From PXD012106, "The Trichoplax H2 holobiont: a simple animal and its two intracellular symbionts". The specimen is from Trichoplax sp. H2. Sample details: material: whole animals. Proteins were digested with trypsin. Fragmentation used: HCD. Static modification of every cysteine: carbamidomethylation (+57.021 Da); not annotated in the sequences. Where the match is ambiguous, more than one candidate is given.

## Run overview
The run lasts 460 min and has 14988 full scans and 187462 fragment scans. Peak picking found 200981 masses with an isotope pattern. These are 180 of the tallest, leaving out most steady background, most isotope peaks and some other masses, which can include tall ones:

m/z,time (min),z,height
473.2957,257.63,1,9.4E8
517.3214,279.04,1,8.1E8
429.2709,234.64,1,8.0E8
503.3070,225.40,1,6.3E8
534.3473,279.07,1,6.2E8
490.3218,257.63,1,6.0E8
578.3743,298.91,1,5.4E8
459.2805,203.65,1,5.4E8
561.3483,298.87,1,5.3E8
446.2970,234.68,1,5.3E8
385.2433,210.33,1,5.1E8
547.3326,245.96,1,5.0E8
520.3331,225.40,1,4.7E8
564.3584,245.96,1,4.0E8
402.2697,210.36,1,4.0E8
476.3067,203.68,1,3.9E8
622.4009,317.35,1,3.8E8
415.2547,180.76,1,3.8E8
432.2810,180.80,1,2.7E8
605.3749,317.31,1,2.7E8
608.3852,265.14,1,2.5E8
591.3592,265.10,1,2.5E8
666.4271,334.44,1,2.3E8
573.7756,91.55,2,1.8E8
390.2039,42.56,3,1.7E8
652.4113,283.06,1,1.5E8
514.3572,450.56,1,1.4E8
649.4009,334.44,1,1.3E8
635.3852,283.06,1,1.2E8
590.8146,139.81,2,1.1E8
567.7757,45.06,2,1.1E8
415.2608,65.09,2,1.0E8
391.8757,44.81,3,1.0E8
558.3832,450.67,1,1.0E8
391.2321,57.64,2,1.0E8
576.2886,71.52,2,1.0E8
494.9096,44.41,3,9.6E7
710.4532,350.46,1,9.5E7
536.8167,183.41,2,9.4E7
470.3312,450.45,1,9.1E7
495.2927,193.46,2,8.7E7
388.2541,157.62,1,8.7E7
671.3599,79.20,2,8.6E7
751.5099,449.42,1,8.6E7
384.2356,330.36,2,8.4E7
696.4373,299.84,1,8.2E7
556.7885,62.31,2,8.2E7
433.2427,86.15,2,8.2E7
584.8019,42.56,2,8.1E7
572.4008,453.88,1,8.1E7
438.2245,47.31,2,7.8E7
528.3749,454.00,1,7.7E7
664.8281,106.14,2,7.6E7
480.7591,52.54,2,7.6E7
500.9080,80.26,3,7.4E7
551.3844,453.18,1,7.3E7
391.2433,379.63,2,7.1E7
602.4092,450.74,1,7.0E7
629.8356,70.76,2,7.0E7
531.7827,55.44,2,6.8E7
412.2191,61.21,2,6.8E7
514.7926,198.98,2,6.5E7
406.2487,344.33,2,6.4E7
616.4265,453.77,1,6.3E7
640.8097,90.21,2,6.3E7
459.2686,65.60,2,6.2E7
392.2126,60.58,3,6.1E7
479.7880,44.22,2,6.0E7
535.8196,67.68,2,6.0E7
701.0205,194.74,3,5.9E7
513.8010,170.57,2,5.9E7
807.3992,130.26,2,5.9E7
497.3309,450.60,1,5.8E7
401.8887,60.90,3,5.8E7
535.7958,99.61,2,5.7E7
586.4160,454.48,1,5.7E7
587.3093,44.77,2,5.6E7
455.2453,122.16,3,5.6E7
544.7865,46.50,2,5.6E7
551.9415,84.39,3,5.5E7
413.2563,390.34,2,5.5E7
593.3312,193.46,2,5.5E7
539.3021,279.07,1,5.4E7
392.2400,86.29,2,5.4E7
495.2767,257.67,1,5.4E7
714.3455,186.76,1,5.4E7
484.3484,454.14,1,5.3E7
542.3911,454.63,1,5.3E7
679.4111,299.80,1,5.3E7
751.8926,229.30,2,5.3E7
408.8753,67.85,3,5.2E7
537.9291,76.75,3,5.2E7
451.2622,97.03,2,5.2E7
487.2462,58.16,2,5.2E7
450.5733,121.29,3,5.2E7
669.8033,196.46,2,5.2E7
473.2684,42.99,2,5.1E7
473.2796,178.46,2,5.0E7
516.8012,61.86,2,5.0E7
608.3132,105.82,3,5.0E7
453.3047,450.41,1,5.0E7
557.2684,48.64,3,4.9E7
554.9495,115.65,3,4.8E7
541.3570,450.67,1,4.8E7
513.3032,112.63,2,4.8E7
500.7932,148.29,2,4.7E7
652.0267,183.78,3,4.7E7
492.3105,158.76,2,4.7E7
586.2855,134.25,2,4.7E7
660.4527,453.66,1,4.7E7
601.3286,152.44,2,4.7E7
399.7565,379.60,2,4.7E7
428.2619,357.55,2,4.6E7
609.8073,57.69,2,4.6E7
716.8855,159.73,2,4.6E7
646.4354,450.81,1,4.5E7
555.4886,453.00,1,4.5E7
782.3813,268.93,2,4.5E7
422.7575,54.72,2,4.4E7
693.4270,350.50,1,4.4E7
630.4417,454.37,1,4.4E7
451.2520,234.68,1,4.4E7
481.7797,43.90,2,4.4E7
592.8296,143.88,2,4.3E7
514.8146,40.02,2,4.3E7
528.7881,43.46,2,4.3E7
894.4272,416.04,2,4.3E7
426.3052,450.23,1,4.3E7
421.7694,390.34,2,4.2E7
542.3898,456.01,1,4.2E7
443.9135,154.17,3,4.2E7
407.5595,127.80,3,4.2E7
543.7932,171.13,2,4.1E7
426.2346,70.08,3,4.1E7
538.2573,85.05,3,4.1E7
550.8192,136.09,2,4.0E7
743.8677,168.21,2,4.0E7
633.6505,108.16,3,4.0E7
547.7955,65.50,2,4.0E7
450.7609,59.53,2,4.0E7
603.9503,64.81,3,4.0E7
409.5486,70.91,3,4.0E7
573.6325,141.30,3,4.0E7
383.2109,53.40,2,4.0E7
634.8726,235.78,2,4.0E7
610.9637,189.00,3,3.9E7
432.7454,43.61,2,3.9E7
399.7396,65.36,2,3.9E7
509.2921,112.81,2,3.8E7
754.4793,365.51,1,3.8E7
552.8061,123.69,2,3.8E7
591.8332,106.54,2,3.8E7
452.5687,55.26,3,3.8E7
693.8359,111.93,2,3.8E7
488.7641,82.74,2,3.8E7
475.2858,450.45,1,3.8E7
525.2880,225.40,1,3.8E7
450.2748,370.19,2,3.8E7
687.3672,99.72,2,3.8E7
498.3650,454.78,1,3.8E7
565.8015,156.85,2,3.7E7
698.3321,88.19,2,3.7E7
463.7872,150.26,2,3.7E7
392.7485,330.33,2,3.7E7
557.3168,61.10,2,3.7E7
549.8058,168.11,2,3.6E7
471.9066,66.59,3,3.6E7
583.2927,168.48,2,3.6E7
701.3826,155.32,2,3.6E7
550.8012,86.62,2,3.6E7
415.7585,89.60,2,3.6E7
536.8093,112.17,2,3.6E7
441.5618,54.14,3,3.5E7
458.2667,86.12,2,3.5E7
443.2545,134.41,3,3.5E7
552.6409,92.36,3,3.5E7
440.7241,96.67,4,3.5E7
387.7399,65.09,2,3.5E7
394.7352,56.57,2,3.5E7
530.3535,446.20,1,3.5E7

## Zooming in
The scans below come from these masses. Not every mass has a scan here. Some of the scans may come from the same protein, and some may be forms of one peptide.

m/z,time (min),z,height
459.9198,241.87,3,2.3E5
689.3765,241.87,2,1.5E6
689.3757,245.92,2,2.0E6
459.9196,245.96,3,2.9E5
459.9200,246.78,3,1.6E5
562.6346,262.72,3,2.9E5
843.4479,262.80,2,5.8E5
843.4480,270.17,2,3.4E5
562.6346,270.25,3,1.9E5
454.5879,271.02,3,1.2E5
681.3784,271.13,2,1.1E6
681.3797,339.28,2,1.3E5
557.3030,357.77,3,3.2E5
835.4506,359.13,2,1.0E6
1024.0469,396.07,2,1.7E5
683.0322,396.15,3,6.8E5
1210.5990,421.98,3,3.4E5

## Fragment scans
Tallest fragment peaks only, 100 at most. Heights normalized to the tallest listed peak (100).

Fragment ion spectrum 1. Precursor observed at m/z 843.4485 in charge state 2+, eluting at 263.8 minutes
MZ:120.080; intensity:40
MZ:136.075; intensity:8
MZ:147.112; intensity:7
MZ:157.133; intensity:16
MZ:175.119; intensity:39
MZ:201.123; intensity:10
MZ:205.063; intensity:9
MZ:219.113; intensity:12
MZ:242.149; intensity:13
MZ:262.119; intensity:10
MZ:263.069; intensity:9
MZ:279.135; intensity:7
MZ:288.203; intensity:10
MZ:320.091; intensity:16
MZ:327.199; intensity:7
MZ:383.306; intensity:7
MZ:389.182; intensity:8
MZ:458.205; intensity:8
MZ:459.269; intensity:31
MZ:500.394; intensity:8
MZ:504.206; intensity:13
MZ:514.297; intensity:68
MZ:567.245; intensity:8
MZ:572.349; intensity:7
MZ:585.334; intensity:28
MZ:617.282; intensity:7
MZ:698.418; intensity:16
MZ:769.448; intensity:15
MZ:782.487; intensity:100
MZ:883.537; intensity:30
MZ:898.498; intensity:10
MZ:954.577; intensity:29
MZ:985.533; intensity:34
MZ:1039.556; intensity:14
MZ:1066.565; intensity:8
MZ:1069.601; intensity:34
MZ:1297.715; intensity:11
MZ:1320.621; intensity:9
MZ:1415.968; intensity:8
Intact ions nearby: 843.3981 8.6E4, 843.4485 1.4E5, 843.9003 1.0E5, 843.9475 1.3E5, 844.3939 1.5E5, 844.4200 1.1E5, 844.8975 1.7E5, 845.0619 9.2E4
Ion assignments: [(782.487, "y7"), (175.119, "y1"), (1069.601, "y10"), (459.269, "y4"), (883.537, "y8"), (954.577, "y9"), (157.133, "a2"), (320.091, "int(GM(ox)D)"), (504.206, "b5"), (242.149, "b3"), (1297.715, "y12"), (288.203, "y2"), (263.069, "int(M(ox)D)"), (205.063, "int(GM(ox))"), (389.182, "b4"), (572.349, "y5")]
First choice: AIGM(ox)DLDATPILGNIR, 99%
Source protein: Peroxiredoxin-5 (TRIADDRAFT_49711, B3RLY4, Trichoplax adhaerens)

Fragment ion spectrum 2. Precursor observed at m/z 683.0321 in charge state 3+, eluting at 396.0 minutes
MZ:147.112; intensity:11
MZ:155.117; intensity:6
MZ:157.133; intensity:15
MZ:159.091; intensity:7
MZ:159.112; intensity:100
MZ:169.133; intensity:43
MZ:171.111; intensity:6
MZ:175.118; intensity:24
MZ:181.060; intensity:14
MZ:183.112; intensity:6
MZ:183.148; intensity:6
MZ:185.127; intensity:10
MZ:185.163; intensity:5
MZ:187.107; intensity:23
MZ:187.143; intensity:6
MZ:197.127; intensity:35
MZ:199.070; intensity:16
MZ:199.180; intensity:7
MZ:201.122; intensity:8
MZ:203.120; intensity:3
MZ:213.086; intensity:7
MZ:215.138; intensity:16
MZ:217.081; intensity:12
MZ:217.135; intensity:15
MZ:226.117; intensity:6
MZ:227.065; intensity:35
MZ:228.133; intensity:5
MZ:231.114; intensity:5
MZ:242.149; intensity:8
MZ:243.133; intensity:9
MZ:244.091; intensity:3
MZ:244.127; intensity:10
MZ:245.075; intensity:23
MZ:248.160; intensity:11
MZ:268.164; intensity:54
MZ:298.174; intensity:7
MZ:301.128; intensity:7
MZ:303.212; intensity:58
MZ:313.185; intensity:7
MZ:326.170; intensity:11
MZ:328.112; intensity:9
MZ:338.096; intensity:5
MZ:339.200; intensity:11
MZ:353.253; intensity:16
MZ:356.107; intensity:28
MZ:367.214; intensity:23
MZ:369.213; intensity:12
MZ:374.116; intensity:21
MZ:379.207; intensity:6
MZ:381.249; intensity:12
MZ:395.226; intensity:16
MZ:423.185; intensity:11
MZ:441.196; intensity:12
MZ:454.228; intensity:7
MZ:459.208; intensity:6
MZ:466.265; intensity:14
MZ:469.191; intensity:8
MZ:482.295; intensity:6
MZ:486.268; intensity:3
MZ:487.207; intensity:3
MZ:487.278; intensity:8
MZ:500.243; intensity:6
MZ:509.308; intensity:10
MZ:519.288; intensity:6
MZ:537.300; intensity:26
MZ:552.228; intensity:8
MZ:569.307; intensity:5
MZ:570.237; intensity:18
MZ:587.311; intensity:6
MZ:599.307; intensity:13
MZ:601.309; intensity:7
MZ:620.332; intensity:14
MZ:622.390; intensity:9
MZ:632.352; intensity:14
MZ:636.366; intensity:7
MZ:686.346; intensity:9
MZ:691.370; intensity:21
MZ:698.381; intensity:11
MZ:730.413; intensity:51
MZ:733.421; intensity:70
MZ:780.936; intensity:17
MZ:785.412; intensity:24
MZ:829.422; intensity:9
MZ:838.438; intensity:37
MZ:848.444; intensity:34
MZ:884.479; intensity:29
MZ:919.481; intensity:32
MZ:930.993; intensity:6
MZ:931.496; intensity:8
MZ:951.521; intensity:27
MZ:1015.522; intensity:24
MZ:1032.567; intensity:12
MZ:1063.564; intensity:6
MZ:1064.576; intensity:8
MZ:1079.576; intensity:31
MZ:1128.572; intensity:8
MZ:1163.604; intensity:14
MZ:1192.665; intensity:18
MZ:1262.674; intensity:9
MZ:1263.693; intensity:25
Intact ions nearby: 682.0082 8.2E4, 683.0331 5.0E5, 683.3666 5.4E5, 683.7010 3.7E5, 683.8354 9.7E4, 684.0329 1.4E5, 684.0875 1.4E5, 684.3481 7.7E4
Ion assignments: [(159.112, "a2"), (733.421, "y7"), (268.164, "int(PVA)"), (848.444, "y8"), (919.481, "y9"), (884.479, "b9"), (537.300, "y5"), (1015.522, "b10"), (785.412, "b8"), (367.214, "y7(2+)"), (187.107, "b2"), (395.226, "y3"), (466.265, "y4"), (1163.604, "y11"), (1032.567, "y10"), (248.160, "y2"), (147.112, "y1"), (339.200, "int(PVAA)"), (244.127, "b3"), (686.346, "b7"), (1262.674, "y12"), (931.496, "y18(2+) iso1"), (242.149, "int(VAA)"), (636.366, "y6"), (226.117, "b3-18"), (930.993, "y18(2+)"), (519.288, "y5-18"), (228.133, "int(VGA)"), (486.268, "int(PVAAF)")]
First choice: SVGAENKVVMLADPVAAFTK, 99%
Source protein: Peroxiredoxin-5 (TRIADDRAFT_49711, B3RLY4, Trichoplax adhaerens)

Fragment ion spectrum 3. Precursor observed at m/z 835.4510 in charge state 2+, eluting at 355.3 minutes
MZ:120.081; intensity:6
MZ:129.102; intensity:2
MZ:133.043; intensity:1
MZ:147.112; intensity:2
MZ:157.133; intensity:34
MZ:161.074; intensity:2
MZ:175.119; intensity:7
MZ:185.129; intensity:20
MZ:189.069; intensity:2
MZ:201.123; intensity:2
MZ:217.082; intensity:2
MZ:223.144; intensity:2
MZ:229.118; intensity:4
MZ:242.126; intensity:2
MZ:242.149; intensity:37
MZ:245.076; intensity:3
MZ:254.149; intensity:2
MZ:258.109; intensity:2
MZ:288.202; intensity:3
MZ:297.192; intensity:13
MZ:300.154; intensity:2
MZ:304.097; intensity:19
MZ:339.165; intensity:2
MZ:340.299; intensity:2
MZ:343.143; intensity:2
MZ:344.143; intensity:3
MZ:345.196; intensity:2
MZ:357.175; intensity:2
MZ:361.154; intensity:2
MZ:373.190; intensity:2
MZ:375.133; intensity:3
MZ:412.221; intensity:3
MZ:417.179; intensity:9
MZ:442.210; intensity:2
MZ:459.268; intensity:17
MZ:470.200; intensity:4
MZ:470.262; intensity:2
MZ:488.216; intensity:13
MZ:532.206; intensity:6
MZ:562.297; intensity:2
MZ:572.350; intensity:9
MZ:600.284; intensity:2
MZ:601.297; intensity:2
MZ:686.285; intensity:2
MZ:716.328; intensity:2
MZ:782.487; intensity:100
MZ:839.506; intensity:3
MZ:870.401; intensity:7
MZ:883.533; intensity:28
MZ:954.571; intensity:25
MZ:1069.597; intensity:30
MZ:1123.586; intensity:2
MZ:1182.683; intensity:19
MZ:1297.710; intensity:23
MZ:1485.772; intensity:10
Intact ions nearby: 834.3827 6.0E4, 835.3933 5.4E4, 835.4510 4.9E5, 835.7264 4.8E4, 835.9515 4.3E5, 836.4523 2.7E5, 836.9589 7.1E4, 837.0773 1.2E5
Against scan 1, this peptide measures about 15.99 Da lighter. The peaks in common include that scan's y2, y4, y5, y7, y8, y9, y10 and y12. Shifted by that mass: scan 1's b4 to 373.190, b5 to 488.216.
Ion assignments: [(782.487, "y7"), (242.149, "b3"), (157.133, "a2"), (1069.597, "y10"), (883.533, "y8"), (954.571, "y9"), (1297.710, "y12"), (185.129, "b2"), (1182.683, "y11"), (304.097, "int(GMD)"), (459.268, "y4"), (488.216, "b5"), (1485.772, "y14"), (417.179, "int(IGMD)"), (572.350, "y5"), (175.119, "y1"), (870.401, "b9-18"), (229.118, "int(DL)"), (288.202, "y2"), (344.143, "int(DLD)"), (345.196, "a4"), (201.123, "int(DL-28)"), (601.297, "b6"), (300.154, "int(LDA)"), (161.074, "int(GM-28)"), (373.190, "b4"), (716.328, "b7"), (189.069, "int(GM)")]
First choice: AIGMDLDATPILGNIR, 99%
Source protein: Peroxiredoxin-5 (TRIADDRAFT_49711, B3RLY4, Trichoplax adhaerens)

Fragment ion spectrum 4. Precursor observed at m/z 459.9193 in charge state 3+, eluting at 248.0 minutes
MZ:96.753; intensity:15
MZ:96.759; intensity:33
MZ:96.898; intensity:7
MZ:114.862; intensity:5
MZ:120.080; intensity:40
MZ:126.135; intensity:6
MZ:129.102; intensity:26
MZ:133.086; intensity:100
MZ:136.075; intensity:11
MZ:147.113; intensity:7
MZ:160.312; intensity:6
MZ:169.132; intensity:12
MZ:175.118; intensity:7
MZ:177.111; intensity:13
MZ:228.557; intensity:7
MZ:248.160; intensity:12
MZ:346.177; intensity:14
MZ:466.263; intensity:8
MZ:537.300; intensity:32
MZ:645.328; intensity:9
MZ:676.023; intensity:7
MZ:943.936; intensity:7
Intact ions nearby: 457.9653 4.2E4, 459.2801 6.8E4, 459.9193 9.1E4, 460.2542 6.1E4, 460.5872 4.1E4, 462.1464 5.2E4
Relative to scan 2, this peptide measures about 669.34 Da lighter. Recurring here: that scan's y1, y2, y4 and y5. Moved by the same mass: that scan's b10 to 346.177 (b3 here).
Ion assignments: [(120.080, "Imm-F"), (537.300, "y5"), (129.102, "y1-18"), (346.177, "b3"), (248.160, "y2"), (645.328, "b6"), (466.263, "y4"), (147.113, "y1")]
First choice: VVM(ox)LADPVAAFTK, 99%
Source protein: Peroxiredoxin-5 (TRIADDRAFT_49711, B3RLY4, Trichoplax adhaerens)

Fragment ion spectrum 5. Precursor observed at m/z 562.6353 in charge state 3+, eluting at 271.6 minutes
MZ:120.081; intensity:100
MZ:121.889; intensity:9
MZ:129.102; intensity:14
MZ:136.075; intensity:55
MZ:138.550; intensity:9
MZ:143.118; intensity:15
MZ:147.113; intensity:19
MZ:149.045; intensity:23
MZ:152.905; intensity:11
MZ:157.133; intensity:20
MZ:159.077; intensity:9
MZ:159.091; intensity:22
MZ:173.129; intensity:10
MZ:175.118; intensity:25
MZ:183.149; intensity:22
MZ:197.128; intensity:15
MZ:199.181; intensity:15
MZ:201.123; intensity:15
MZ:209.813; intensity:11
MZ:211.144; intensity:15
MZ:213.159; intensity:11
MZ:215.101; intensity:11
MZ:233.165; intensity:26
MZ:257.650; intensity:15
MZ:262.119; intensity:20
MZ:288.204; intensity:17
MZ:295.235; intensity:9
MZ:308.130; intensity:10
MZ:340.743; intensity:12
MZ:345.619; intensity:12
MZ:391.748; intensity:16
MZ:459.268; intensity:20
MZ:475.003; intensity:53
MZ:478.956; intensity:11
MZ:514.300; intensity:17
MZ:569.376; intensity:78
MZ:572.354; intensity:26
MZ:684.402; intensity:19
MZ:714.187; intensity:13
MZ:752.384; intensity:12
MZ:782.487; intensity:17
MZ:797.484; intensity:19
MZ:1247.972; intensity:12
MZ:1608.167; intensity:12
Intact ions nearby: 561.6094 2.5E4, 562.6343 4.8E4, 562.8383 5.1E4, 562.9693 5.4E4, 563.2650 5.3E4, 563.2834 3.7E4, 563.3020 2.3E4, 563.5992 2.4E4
Same neutral mass as scan 1, in a different charge state, but 8 min later. The peaks in common include scan 1's y1, y2, y4, y5 and y7.
Ion assignments: [(572.354, "y5"), (175.118, "y1"), (157.133, "a2"), (459.268, "y4"), (288.204, "y2"), (782.487, "y7"), (391.748, "y7(2+)")]
First choice: AIGM(ox)DLDATPILGNIR, 90%
Source protein: Peroxiredoxin-5 (TRIADDRAFT_49711, B3RLY4, Trichoplax adhaerens)

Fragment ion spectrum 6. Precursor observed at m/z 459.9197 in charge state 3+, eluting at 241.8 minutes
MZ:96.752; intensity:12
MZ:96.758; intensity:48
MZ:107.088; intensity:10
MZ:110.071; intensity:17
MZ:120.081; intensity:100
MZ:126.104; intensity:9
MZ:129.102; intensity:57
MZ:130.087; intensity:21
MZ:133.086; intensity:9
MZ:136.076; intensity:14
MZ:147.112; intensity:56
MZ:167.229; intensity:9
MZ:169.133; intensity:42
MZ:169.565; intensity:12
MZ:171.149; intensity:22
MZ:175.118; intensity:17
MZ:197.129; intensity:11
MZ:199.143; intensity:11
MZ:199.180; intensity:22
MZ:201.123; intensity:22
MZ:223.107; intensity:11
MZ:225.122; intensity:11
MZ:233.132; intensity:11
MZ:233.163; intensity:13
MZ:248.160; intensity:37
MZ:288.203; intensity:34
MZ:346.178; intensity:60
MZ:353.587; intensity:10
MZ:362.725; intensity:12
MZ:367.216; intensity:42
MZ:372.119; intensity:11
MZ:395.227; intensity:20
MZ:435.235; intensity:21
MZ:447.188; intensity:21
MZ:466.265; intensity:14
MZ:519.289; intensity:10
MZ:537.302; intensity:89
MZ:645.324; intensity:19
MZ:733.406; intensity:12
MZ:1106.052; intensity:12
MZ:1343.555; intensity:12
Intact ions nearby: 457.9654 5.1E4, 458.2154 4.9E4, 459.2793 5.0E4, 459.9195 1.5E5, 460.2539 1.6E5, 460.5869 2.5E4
Same precursor as scan 4, but 6 min earlier. Recurring here: scan 4's b3, b6, y1, y2, y4 and y5.
Ion assignments: [(120.081, "Imm-F"), (537.302, "y5"), (346.178, "b3"), (129.102, "y1-18"), (147.112, "y1"), (169.133, "int(PV-28)"), (367.216, "y7(2+)"), (248.160, "y2"), (171.149, "a2"), (447.188, "int(M(ox)LAD)"), (130.087, "y1-17"), (395.227, "y3"), (645.324, "b6"), (466.265, "y4"), (199.143, "b2"), (225.122, "y4-17(2+)"), (197.129, "int(PV)"), (519.289, "y5-18")]
First choice: VVM(ox)LADPVAAFTK, 99%
Source protein: Peroxiredoxin-5 (TRIADDRAFT_49711, B3RLY4, Trichoplax adhaerens)

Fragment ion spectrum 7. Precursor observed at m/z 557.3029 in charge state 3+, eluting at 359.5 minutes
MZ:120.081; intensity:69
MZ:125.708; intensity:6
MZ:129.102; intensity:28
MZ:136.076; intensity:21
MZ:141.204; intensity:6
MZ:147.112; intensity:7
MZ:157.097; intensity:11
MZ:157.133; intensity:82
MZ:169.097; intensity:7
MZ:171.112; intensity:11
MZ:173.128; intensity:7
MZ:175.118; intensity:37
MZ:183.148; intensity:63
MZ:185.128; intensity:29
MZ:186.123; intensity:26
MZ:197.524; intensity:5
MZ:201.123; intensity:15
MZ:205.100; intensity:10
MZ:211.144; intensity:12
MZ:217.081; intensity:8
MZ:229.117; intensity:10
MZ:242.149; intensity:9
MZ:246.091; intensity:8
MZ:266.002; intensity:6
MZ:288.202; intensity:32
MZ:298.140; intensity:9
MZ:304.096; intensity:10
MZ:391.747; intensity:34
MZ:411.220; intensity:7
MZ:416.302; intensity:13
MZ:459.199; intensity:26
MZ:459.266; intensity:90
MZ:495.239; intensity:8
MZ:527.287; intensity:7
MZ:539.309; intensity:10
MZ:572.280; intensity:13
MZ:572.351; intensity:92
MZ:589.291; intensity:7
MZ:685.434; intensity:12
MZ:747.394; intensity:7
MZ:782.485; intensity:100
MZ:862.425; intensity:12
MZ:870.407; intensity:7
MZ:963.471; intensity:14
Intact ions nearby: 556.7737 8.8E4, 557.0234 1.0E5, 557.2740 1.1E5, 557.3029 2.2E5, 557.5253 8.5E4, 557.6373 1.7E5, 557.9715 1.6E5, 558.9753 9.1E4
The same neutral mass as scan 3, at another charge, but 4 min later. The peaks in common include scan 3's b2, b3, y1, y2, y4, y5 and y7.
Ion assignments: [(782.485, "y7"), (572.351, "y5"), (459.266, "y4"), (157.133, "a2"), (183.148, "int(PI-28)"), (175.118, "y1"), (391.747, "y7(2+)"), (288.202, "y2"), (185.128, "b2"), (201.123, "int(DL-28)"), (685.434, "y6"), (211.144, "int(PI)"), (171.112, "int(IG)"), (304.096, "int(GMD)"), (229.117, "int(DL)"), (242.149, "b3"), (870.407, "b9-18")]
First choice: AIGMDLDATPILGNIR, 99%
Source protein: Peroxiredoxin-5 (TRIADDRAFT_49711, B3RLY4, Trichoplax adhaerens)

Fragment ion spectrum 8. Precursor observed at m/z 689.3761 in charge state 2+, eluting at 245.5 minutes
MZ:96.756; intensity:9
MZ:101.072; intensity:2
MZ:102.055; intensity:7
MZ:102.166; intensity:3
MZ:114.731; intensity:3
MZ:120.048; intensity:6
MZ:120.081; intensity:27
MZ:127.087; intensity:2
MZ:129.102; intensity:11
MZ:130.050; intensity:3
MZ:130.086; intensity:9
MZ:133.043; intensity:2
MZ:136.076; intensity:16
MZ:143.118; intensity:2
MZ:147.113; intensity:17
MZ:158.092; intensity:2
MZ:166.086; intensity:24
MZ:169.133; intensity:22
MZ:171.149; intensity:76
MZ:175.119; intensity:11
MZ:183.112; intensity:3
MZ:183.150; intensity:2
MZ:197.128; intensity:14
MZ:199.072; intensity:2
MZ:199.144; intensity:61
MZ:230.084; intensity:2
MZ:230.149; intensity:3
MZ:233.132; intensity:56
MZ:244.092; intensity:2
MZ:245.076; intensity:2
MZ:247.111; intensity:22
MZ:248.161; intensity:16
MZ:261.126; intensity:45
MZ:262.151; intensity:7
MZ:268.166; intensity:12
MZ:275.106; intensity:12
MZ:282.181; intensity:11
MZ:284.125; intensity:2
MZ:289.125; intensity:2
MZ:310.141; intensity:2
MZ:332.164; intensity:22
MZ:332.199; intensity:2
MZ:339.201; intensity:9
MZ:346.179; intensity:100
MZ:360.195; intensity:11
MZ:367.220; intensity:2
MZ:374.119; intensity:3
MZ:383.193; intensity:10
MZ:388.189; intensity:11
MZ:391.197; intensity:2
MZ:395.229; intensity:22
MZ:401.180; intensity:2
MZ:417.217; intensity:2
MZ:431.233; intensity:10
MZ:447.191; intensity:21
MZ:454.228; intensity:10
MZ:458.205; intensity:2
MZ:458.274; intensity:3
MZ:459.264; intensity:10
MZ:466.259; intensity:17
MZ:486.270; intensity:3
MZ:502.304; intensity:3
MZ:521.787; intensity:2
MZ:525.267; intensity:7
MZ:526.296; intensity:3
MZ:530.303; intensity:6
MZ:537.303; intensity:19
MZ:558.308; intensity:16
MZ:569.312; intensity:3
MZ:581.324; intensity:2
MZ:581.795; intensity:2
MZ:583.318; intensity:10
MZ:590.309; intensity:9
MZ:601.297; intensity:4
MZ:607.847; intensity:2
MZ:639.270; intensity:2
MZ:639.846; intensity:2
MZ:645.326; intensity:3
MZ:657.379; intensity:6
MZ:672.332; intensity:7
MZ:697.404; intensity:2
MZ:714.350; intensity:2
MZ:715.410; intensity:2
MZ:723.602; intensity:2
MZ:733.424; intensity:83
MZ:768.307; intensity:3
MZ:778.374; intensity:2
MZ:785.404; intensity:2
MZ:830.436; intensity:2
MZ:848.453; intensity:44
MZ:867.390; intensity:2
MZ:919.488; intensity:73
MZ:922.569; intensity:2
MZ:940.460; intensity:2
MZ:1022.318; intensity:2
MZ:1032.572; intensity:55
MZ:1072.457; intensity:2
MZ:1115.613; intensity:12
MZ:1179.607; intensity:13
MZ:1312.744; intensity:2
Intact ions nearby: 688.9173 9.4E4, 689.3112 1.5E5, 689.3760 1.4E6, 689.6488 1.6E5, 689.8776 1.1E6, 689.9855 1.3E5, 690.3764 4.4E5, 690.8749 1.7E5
The same neutral mass as scan 6, in a different charge state, but 4 min later. Recurring here: scan 6's b2, b3, b6, y1, y2, y3, y5 and y7(2+).
Ion assignments: [(346.179, "b3"), (733.424, "y7"), (171.149, "a2"), (919.488, "y9"), (199.144, "b2"), (233.132, "int(M(ox)L-28)"), (1032.572, "y10"), (261.126, "int(M(ox)L)"), (848.453, "y8"), (120.081, "Imm-F"), (395.229, "y3"), (247.111, "int(VM(ox))"), (332.164, "int(M(ox)LA)"), (169.133, "int(PV-28)"), (447.191, "int(M(ox)LAD)"), (537.303, "y5"), (147.113, "y1"), (248.161, "y2"), (558.308, "y11-64(2+)"), (197.128, "int(PV)"), (1179.607, "y11"), (1115.613, "y11-64"), (268.166, "int(PVA)"), (360.195, "int(VM(ox)L)"), (282.181, "b3-64"), (129.102, "y1-18"), (383.193, "int(ADPV)"), (459.264, "b4"), (431.233, "int(VM(ox)LA)"), (339.201, "int(PVAA)"), (590.309, "y11(2+)"), (130.086, "y1-17"), (657.379, "prec-64(2+)"), (530.303, "b5"), (645.326, "b6"), (486.270, "int(PVAAF)"), (230.149, "y2-18"), (502.304, "a5"), (367.220, "y7(2+)"), (581.795, "y11-17(2+)"), (391.197, "int(AAFT)"), (284.125, "int(ADP)"), (715.410, "y7-18"), (830.436, "y8-18"), (607.847, "y12-64(2+)"), (639.846, "y12(2+)")]
First choice: VVM(ox)LADPVAAFTK, 99%
Source protein: Peroxiredoxin-5 (TRIADDRAFT_49711, B3RLY4, Trichoplax adhaerens)

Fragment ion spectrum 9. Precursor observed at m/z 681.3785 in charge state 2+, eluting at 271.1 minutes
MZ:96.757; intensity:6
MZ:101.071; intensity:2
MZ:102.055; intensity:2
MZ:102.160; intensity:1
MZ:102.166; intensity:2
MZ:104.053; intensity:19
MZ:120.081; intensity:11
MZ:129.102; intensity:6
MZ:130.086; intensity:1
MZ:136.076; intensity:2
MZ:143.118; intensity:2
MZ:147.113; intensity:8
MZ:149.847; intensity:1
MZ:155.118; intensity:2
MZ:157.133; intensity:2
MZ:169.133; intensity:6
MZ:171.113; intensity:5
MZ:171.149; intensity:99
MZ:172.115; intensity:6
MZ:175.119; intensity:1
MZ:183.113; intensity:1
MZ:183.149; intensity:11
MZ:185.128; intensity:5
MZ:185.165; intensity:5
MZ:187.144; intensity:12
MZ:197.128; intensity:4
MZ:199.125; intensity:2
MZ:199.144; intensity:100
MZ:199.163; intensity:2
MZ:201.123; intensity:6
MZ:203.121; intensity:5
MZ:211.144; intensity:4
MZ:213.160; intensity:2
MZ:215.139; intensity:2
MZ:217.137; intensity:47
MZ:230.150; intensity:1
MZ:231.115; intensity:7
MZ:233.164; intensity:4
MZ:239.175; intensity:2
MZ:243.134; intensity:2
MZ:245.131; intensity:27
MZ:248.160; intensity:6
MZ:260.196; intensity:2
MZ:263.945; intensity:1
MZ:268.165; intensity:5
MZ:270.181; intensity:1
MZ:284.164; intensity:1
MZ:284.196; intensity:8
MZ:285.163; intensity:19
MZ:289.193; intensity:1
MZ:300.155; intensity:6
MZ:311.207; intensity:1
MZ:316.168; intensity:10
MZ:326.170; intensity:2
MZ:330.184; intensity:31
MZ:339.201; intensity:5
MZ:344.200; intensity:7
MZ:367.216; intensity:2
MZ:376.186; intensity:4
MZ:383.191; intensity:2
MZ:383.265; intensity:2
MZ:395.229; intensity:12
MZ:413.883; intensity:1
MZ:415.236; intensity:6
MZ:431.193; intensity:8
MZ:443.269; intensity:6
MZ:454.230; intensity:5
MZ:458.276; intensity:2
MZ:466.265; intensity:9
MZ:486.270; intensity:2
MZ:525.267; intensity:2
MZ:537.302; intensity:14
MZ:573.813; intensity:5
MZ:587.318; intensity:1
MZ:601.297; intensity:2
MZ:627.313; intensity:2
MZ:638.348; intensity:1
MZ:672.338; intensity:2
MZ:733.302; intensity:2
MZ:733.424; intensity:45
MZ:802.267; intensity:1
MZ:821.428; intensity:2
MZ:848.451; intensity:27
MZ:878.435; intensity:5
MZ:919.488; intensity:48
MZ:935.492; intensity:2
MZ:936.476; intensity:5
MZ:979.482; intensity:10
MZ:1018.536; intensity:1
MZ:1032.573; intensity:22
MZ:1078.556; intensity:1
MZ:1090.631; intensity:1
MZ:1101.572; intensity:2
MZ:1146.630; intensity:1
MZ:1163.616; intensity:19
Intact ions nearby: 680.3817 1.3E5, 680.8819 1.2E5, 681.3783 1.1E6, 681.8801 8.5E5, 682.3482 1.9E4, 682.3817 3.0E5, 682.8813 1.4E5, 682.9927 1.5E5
Relative to scan 4, the neutral mass is about 15.99 Da lighter. The peaks in common include scan 4's y1, y2, y4 and y5. Moved by the same mass: that scan's b3 to 330.184.
Ion assignments: [(199.144, "b2"), (171.149, "a2"), (919.488, "y9"), (217.137, "int(ML-28)"), (733.424, "y7"), (330.184, "b3"), (848.451, "y8"), (245.131, "int(ML)"), (1032.573, "y10"), (1163.616, "y11"), (104.053, "Imm-M"), (537.302, "y5"), (395.229, "y3"), (120.081, "Imm-F"), (316.168, "int(MLA)"), (466.265, "y4"), (431.193, "int(MLAD)"), (147.113, "y1"), (344.200, "int(VML)"), (231.115, "int(VM)"), (169.133, "int(PV-28)"), (248.160, "y2"), (300.155, "int(LAD)"), (129.102, "y1-18"), (443.269, "b4"), (415.236, "int(VMLA)"), (171.113, "int(VA)"), (185.128, "int(LA)"), (268.165, "int(PVA)"), (339.201, "int(PVAA)"), (203.121, "int(VM-28)"), (197.128, "int(PV)"), (383.191, "int(ADPV)"), (157.133, "int(LA-28)"), (486.270, "int(PVAAF)"), (367.216, "y7(2+)"), (143.118, "int(VA-28)"), (130.086, "y1-17"), (587.318, "int(PVAAFT)"), (230.150, "y2-18")]
First choice: VVMLADPVAAFTK, 99%
Source protein: Peroxiredoxin-5 (TRIADDRAFT_49711, B3RLY4, Trichoplax adhaerens)

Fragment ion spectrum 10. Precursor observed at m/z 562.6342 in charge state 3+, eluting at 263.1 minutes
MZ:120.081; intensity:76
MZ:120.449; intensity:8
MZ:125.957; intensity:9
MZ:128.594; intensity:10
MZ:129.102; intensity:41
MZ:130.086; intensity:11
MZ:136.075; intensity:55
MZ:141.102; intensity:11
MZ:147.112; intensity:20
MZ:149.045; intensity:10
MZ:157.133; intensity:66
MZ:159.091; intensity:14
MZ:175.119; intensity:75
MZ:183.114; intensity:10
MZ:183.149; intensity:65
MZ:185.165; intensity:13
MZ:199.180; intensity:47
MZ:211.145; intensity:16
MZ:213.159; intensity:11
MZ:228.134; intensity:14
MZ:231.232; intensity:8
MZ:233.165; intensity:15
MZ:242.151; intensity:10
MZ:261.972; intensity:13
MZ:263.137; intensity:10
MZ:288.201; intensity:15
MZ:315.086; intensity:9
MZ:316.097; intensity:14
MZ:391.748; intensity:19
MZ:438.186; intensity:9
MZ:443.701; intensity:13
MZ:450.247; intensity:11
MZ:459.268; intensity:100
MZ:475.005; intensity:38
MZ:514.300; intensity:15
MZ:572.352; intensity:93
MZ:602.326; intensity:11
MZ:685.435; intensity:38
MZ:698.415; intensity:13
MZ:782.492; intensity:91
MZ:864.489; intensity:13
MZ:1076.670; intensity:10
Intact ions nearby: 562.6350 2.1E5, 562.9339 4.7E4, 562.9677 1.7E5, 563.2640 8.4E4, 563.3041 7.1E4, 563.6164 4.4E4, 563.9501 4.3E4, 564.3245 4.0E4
The same neutral mass as scan 1, at another charge. Recurring here: scan 1's b3, y1, y2, y4, y5 and y7.
Ion assignments: [(459.268, "y4"), (572.352, "y5"), (782.492, "y7"), (175.119, "y1"), (157.133, "a2"), (183.149, "int(PI-28)"), (685.435, "y6"), (391.748, "y7(2+)"), (211.145, "int(PI)"), (288.201, "y2"), (228.134, "int(NI)"), (242.151, "b3")]
First choice: AIGM(ox)DLDATPILGNIR, 90%
Source protein: Peroxiredoxin-5 (TRIADDRAFT_49711, B3RLY4, Trichoplax adhaerens)

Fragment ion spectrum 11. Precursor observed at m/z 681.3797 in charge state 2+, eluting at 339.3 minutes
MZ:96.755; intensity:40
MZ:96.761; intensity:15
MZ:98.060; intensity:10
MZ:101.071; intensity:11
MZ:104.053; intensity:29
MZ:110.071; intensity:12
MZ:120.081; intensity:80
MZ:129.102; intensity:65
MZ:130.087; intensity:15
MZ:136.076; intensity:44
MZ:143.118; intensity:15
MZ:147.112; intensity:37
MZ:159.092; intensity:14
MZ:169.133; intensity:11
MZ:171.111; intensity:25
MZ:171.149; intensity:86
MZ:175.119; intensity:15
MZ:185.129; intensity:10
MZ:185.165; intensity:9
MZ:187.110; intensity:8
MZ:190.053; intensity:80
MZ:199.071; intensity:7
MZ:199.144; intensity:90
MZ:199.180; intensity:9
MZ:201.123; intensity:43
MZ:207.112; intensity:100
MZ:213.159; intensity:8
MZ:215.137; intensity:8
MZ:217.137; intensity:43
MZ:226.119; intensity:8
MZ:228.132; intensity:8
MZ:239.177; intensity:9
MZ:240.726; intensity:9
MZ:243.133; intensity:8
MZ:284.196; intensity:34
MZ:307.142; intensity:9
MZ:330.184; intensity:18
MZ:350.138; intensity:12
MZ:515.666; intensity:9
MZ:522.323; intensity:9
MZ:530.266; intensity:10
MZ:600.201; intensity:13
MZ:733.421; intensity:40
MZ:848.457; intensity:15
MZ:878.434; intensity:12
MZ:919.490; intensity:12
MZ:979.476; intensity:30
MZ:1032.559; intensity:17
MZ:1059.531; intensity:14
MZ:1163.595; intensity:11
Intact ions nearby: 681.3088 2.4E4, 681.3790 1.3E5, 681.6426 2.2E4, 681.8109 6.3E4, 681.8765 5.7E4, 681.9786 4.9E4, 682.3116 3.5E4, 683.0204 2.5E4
The same precursor as scan 9, but 68 min later. Shared peaks include that scan's b2, b3, y1, y7, y8, y9, y10 and y11.
Ion assignments: [(199.144, "b2"), (171.149, "a2"), (120.081, "Imm-F"), (129.102, "y1-18"), (733.421, "y7"), (147.112, "y1"), (104.053, "Imm-M"), (330.184, "b3"), (1032.559, "y10"), (848.457, "y8"), (130.087, "y1-17"), (919.490, "y9"), (1163.595, "y11")]
First choice: VVMLADPVAAFTK, 99%
Source protein: Peroxiredoxin-5 (TRIADDRAFT_49711, B3RLY4, Trichoplax adhaerens)

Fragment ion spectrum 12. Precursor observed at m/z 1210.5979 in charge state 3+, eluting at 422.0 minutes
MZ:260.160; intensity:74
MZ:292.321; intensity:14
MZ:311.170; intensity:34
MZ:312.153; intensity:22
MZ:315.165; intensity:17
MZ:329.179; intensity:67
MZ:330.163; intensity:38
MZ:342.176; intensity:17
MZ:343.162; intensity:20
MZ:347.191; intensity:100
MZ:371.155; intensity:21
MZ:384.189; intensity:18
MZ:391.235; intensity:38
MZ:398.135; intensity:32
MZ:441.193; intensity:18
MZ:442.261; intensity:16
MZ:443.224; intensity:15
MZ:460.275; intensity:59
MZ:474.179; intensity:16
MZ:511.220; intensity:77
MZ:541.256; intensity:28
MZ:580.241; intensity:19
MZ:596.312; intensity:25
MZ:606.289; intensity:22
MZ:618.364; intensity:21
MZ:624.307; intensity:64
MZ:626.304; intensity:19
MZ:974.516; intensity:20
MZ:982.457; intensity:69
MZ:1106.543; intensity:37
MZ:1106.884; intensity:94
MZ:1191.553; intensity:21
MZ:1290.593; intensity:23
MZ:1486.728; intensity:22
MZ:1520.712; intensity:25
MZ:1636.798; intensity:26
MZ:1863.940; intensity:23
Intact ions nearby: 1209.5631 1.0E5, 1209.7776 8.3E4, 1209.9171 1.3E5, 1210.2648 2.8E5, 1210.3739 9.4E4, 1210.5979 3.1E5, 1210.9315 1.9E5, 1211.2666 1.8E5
Ion assignments: [(347.191, "y3"), (511.220, "b4"), (260.160, "y2"), (982.457, "b9"), (329.179, "y3-18"), (624.307, "b5"), (460.275, "y4"), (330.163, "y3-17"), (398.135, "b3"), (541.256, "int(PDGTGL)"), (1636.798, "b15"), (596.312, "a5"), (1520.712, "b14-17"), (606.289, "b5-18"), (371.155, "int(PDGT)"), (343.162, "int(NVE)"), (441.193, "int(VEPD)"), (342.176, "int(NLN)"), (315.165, "int(LSN)"), (442.261, "y4-18"), (443.224, "int(TNLN)")]
First choice: YSM(ox)ILSDGVLTNLNVEPDGTGLTCSLSNSILSQL at M+2, 55%
Source protein: Peroxiredoxin-5 (TRIADDRAFT_49711, B3RLY4, Trichoplax adhaerens), if the peptide is right

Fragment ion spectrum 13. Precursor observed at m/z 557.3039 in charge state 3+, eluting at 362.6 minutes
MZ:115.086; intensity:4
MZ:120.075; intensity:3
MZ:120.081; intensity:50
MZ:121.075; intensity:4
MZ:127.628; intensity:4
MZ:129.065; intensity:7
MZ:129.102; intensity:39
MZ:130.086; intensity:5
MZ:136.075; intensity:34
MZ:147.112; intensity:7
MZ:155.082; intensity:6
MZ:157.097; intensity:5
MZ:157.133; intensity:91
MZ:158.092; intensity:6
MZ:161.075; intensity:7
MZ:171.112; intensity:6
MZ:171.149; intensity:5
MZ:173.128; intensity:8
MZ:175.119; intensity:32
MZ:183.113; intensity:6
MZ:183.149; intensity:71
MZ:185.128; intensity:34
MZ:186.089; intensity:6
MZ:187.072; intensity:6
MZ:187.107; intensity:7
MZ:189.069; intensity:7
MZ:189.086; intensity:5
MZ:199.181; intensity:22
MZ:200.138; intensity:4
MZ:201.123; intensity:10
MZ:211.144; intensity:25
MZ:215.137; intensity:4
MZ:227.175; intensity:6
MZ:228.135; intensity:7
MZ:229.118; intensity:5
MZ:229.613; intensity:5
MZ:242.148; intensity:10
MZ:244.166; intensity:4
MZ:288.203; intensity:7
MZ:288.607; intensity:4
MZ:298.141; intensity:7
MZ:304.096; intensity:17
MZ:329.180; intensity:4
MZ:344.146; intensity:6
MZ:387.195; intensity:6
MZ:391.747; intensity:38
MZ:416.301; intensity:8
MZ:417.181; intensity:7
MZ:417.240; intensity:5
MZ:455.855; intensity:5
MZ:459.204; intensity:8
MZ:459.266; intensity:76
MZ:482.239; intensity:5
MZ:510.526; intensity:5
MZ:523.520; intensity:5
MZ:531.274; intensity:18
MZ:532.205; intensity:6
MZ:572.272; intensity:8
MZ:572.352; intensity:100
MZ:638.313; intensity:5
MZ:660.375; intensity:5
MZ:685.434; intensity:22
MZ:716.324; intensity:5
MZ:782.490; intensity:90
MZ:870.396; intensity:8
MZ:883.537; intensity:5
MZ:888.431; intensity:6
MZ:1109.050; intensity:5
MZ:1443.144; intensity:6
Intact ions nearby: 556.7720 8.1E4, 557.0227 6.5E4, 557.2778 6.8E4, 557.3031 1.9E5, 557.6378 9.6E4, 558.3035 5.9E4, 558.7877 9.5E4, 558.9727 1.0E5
The same neutral mass as scan 3, at another charge, but 7 min later. Recurring here: that scan's b3, b7, y1, y2, y4, y5, y7 and y8.
Ion assignments: [(572.352, "y5"), (157.133, "a2"), (782.490, "y7"), (459.266, "y4"), (183.149, "int(PI-28)"), (391.747, "y7(2+)"), (185.128, "b2"), (175.119, "y1"), (211.144, "int(PI)"), (199.181, "int(IL-28)"), (685.434, "y6"), (304.096, "int(GMD)"), (242.148, "b3"), (201.123, "int(DL-28)"), (870.396, "b9-18"), (228.135, "int(NI)"), (189.069, "int(GM)"), (288.203, "y2"), (417.181, "int(IGMD)"), (161.075, "int(GM-28)"), (187.072, "int(DA)"), (158.092, "y1-17"), (227.175, "int(IL)"), (171.112, "int(IG)"), (344.146, "int(DLD)"), (229.118, "int(DL)"), (883.537, "y8"), (716.324, "b7"), (200.138, "int(NI-28)")]
First choice: AIGMDLDATPILGNIR, 99%
Source protein: Peroxiredoxin-5 (TRIADDRAFT_49711, B3RLY4, Trichoplax adhaerens)

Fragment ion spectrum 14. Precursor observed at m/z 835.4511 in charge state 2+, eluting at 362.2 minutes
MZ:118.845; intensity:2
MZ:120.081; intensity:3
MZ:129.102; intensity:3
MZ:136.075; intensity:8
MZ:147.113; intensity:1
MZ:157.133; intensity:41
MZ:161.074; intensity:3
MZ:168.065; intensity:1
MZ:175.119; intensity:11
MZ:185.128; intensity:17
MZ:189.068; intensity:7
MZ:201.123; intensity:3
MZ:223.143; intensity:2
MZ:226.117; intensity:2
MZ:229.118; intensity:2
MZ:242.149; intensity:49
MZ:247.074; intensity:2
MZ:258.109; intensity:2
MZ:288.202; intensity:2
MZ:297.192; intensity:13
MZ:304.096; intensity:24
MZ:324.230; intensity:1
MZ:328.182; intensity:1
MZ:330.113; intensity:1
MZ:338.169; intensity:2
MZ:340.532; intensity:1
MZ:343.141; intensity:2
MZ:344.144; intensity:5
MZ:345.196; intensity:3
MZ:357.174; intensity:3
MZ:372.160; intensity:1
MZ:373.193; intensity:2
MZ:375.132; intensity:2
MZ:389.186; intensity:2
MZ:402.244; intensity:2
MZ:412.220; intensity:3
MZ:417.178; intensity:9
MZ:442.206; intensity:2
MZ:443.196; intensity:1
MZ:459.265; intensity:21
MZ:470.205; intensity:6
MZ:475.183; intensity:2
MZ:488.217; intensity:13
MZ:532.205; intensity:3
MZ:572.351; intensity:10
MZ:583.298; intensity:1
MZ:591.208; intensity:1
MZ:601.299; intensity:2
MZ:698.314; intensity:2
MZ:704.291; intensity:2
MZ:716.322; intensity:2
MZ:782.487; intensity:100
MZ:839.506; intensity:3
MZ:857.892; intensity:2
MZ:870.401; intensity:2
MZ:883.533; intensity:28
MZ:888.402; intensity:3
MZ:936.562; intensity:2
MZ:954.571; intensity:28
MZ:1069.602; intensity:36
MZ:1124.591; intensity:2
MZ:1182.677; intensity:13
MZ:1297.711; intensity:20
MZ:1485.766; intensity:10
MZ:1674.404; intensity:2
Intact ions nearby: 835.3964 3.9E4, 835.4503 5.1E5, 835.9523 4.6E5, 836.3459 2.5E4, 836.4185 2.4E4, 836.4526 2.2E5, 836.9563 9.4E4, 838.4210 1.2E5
The same precursor as scan 3, but 7 min later. The peaks in common include that scan's y5, y7, y8, y9, y10, y11, y12 and y14.
Ion assignments: [(782.487, "y7"), (242.149, "b3"), (157.133, "a2"), (1069.602, "y10"), (883.533, "y8"), (954.571, "y9"), (304.096, "int(GMD)"), (459.265, "y4"), (1297.711, "y12"), (185.128, "b2"), (1182.677, "y11"), (488.217, "b5"), (175.119, "y1"), (1485.766, "y14"), (572.351, "y5"), (417.178, "int(IGMD)"), (189.068, "int(GM)"), (470.205, "b5-18"), (344.144, "int(DLD)"), (161.074, "int(GM-28)"), (345.196, "a4"), (888.402, "b9"), (201.123, "int(DL-28)"), (229.118, "int(DL)"), (288.202, "y2"), (716.322, "b7"), (601.299, "b6"), (402.244, "y3"), (870.401, "b9-18"), (475.183, "int(MDLD)"), (698.314, "b7-18"), (373.193, "b4"), (936.562, "y9-18"), (247.074, "int(MD)"), (583.298, "b6-18"), (324.230, "int(PIL)")]
First choice: AIGMDLDATPILGNIR, 99%
Source protein: Peroxiredoxin-5 (TRIADDRAFT_49711, B3RLY4, Trichoplax adhaerens)

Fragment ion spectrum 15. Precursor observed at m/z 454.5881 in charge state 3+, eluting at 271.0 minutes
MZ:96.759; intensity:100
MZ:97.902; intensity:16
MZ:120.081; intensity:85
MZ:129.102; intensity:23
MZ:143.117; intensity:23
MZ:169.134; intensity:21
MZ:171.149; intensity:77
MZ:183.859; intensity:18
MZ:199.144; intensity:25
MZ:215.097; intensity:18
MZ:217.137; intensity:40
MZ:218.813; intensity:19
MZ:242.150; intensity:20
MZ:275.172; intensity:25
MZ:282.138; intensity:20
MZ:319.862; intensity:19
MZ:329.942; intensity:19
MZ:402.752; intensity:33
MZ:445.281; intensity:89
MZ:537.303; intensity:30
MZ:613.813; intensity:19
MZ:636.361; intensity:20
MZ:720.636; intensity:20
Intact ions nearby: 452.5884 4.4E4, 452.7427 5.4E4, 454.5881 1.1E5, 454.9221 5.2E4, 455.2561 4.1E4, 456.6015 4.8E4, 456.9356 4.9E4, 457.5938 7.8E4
Compared with scan 2, the neutral mass is about 685.33 Da lighter. The peaks in common include scan 2's y5 and y6. Shifted by that mass: that scan's b9 to 199.144 (b2 here).
Ion assignments: [(120.081, "Imm-F"), (171.149, "a2"), (537.303, "y5"), (199.144, "b2"), (129.102, "y1-18"), (636.361, "y6"), (242.150, "int(VAA)")]
First choice: VVMLADPVAAFTK, 90%
Source protein: Peroxiredoxin-5 (TRIADDRAFT_49711, B3RLY4, Trichoplax adhaerens)

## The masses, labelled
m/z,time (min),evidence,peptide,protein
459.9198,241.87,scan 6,VVM(ox)LADPVAAFTK,Peroxiredoxin-5 (B3RLY4)
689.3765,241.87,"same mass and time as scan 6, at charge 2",VVM(ox)LADPVAAFTK,Peroxiredoxin-5 (B3RLY4)
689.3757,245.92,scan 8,VVM(ox)LADPVAAFTK,Peroxiredoxin-5 (B3RLY4)
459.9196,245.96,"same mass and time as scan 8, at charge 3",VVM(ox)LADPVAAFTK,Peroxiredoxin-5 (B3RLY4)
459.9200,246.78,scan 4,VVM(ox)LADPVAAFTK,Peroxiredoxin-5 (B3RLY4)
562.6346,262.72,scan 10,AIGM(ox)DLDATPILGNIR,Peroxiredoxin-5 (B3RLY4)
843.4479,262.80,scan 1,AIGM(ox)DLDATPILGNIR,Peroxiredoxin-5 (B3RLY4)
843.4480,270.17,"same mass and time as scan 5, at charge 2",AIGM(ox)DLDATPILGNIR,Peroxiredoxin-5 (B3RLY4)
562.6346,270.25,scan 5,AIGM(ox)DLDATPILGNIR,Peroxiredoxin-5 (B3RLY4)
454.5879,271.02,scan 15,VVMLADPVAAFTK,Peroxiredoxin-5 (B3RLY4)
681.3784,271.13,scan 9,VVMLADPVAAFTK,Peroxiredoxin-5 (B3RLY4)
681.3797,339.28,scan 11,VVMLADPVAAFTK,Peroxiredoxin-5 (B3RLY4)
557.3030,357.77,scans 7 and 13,AIGMDLDATPILGNIR,Peroxiredoxin-5 (B3RLY4)
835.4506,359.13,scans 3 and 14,AIGMDLDATPILGNIR,Peroxiredoxin-5 (B3RLY4)
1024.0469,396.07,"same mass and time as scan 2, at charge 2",SVGAENKVVMLADPVAAFTK,Peroxiredoxin-5 (B3RLY4)
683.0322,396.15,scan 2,SVGAENKVVMLADPVAAFTK,Peroxiredoxin-5 (B3RLY4)
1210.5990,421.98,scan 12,YSM(ox)ILSDGVLTNLNVEPDGTGLTCSLSNSILSQL at M+2 (uncertain),"Peroxiredoxin-5 (B3RLY4), if the peptide is right"

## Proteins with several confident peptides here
- Scans 1, 2, 3, 4, 5, 6, 7, 8, 9, 10, 11, 13, 14 and 15: 3 peptides of Peroxiredoxin-5 (TRIADDRAFT_49711, B3RLY4, Trichoplax adhaerens). These scans cover residues 87-122 of its 159 residues. Scan 12 may belong here too.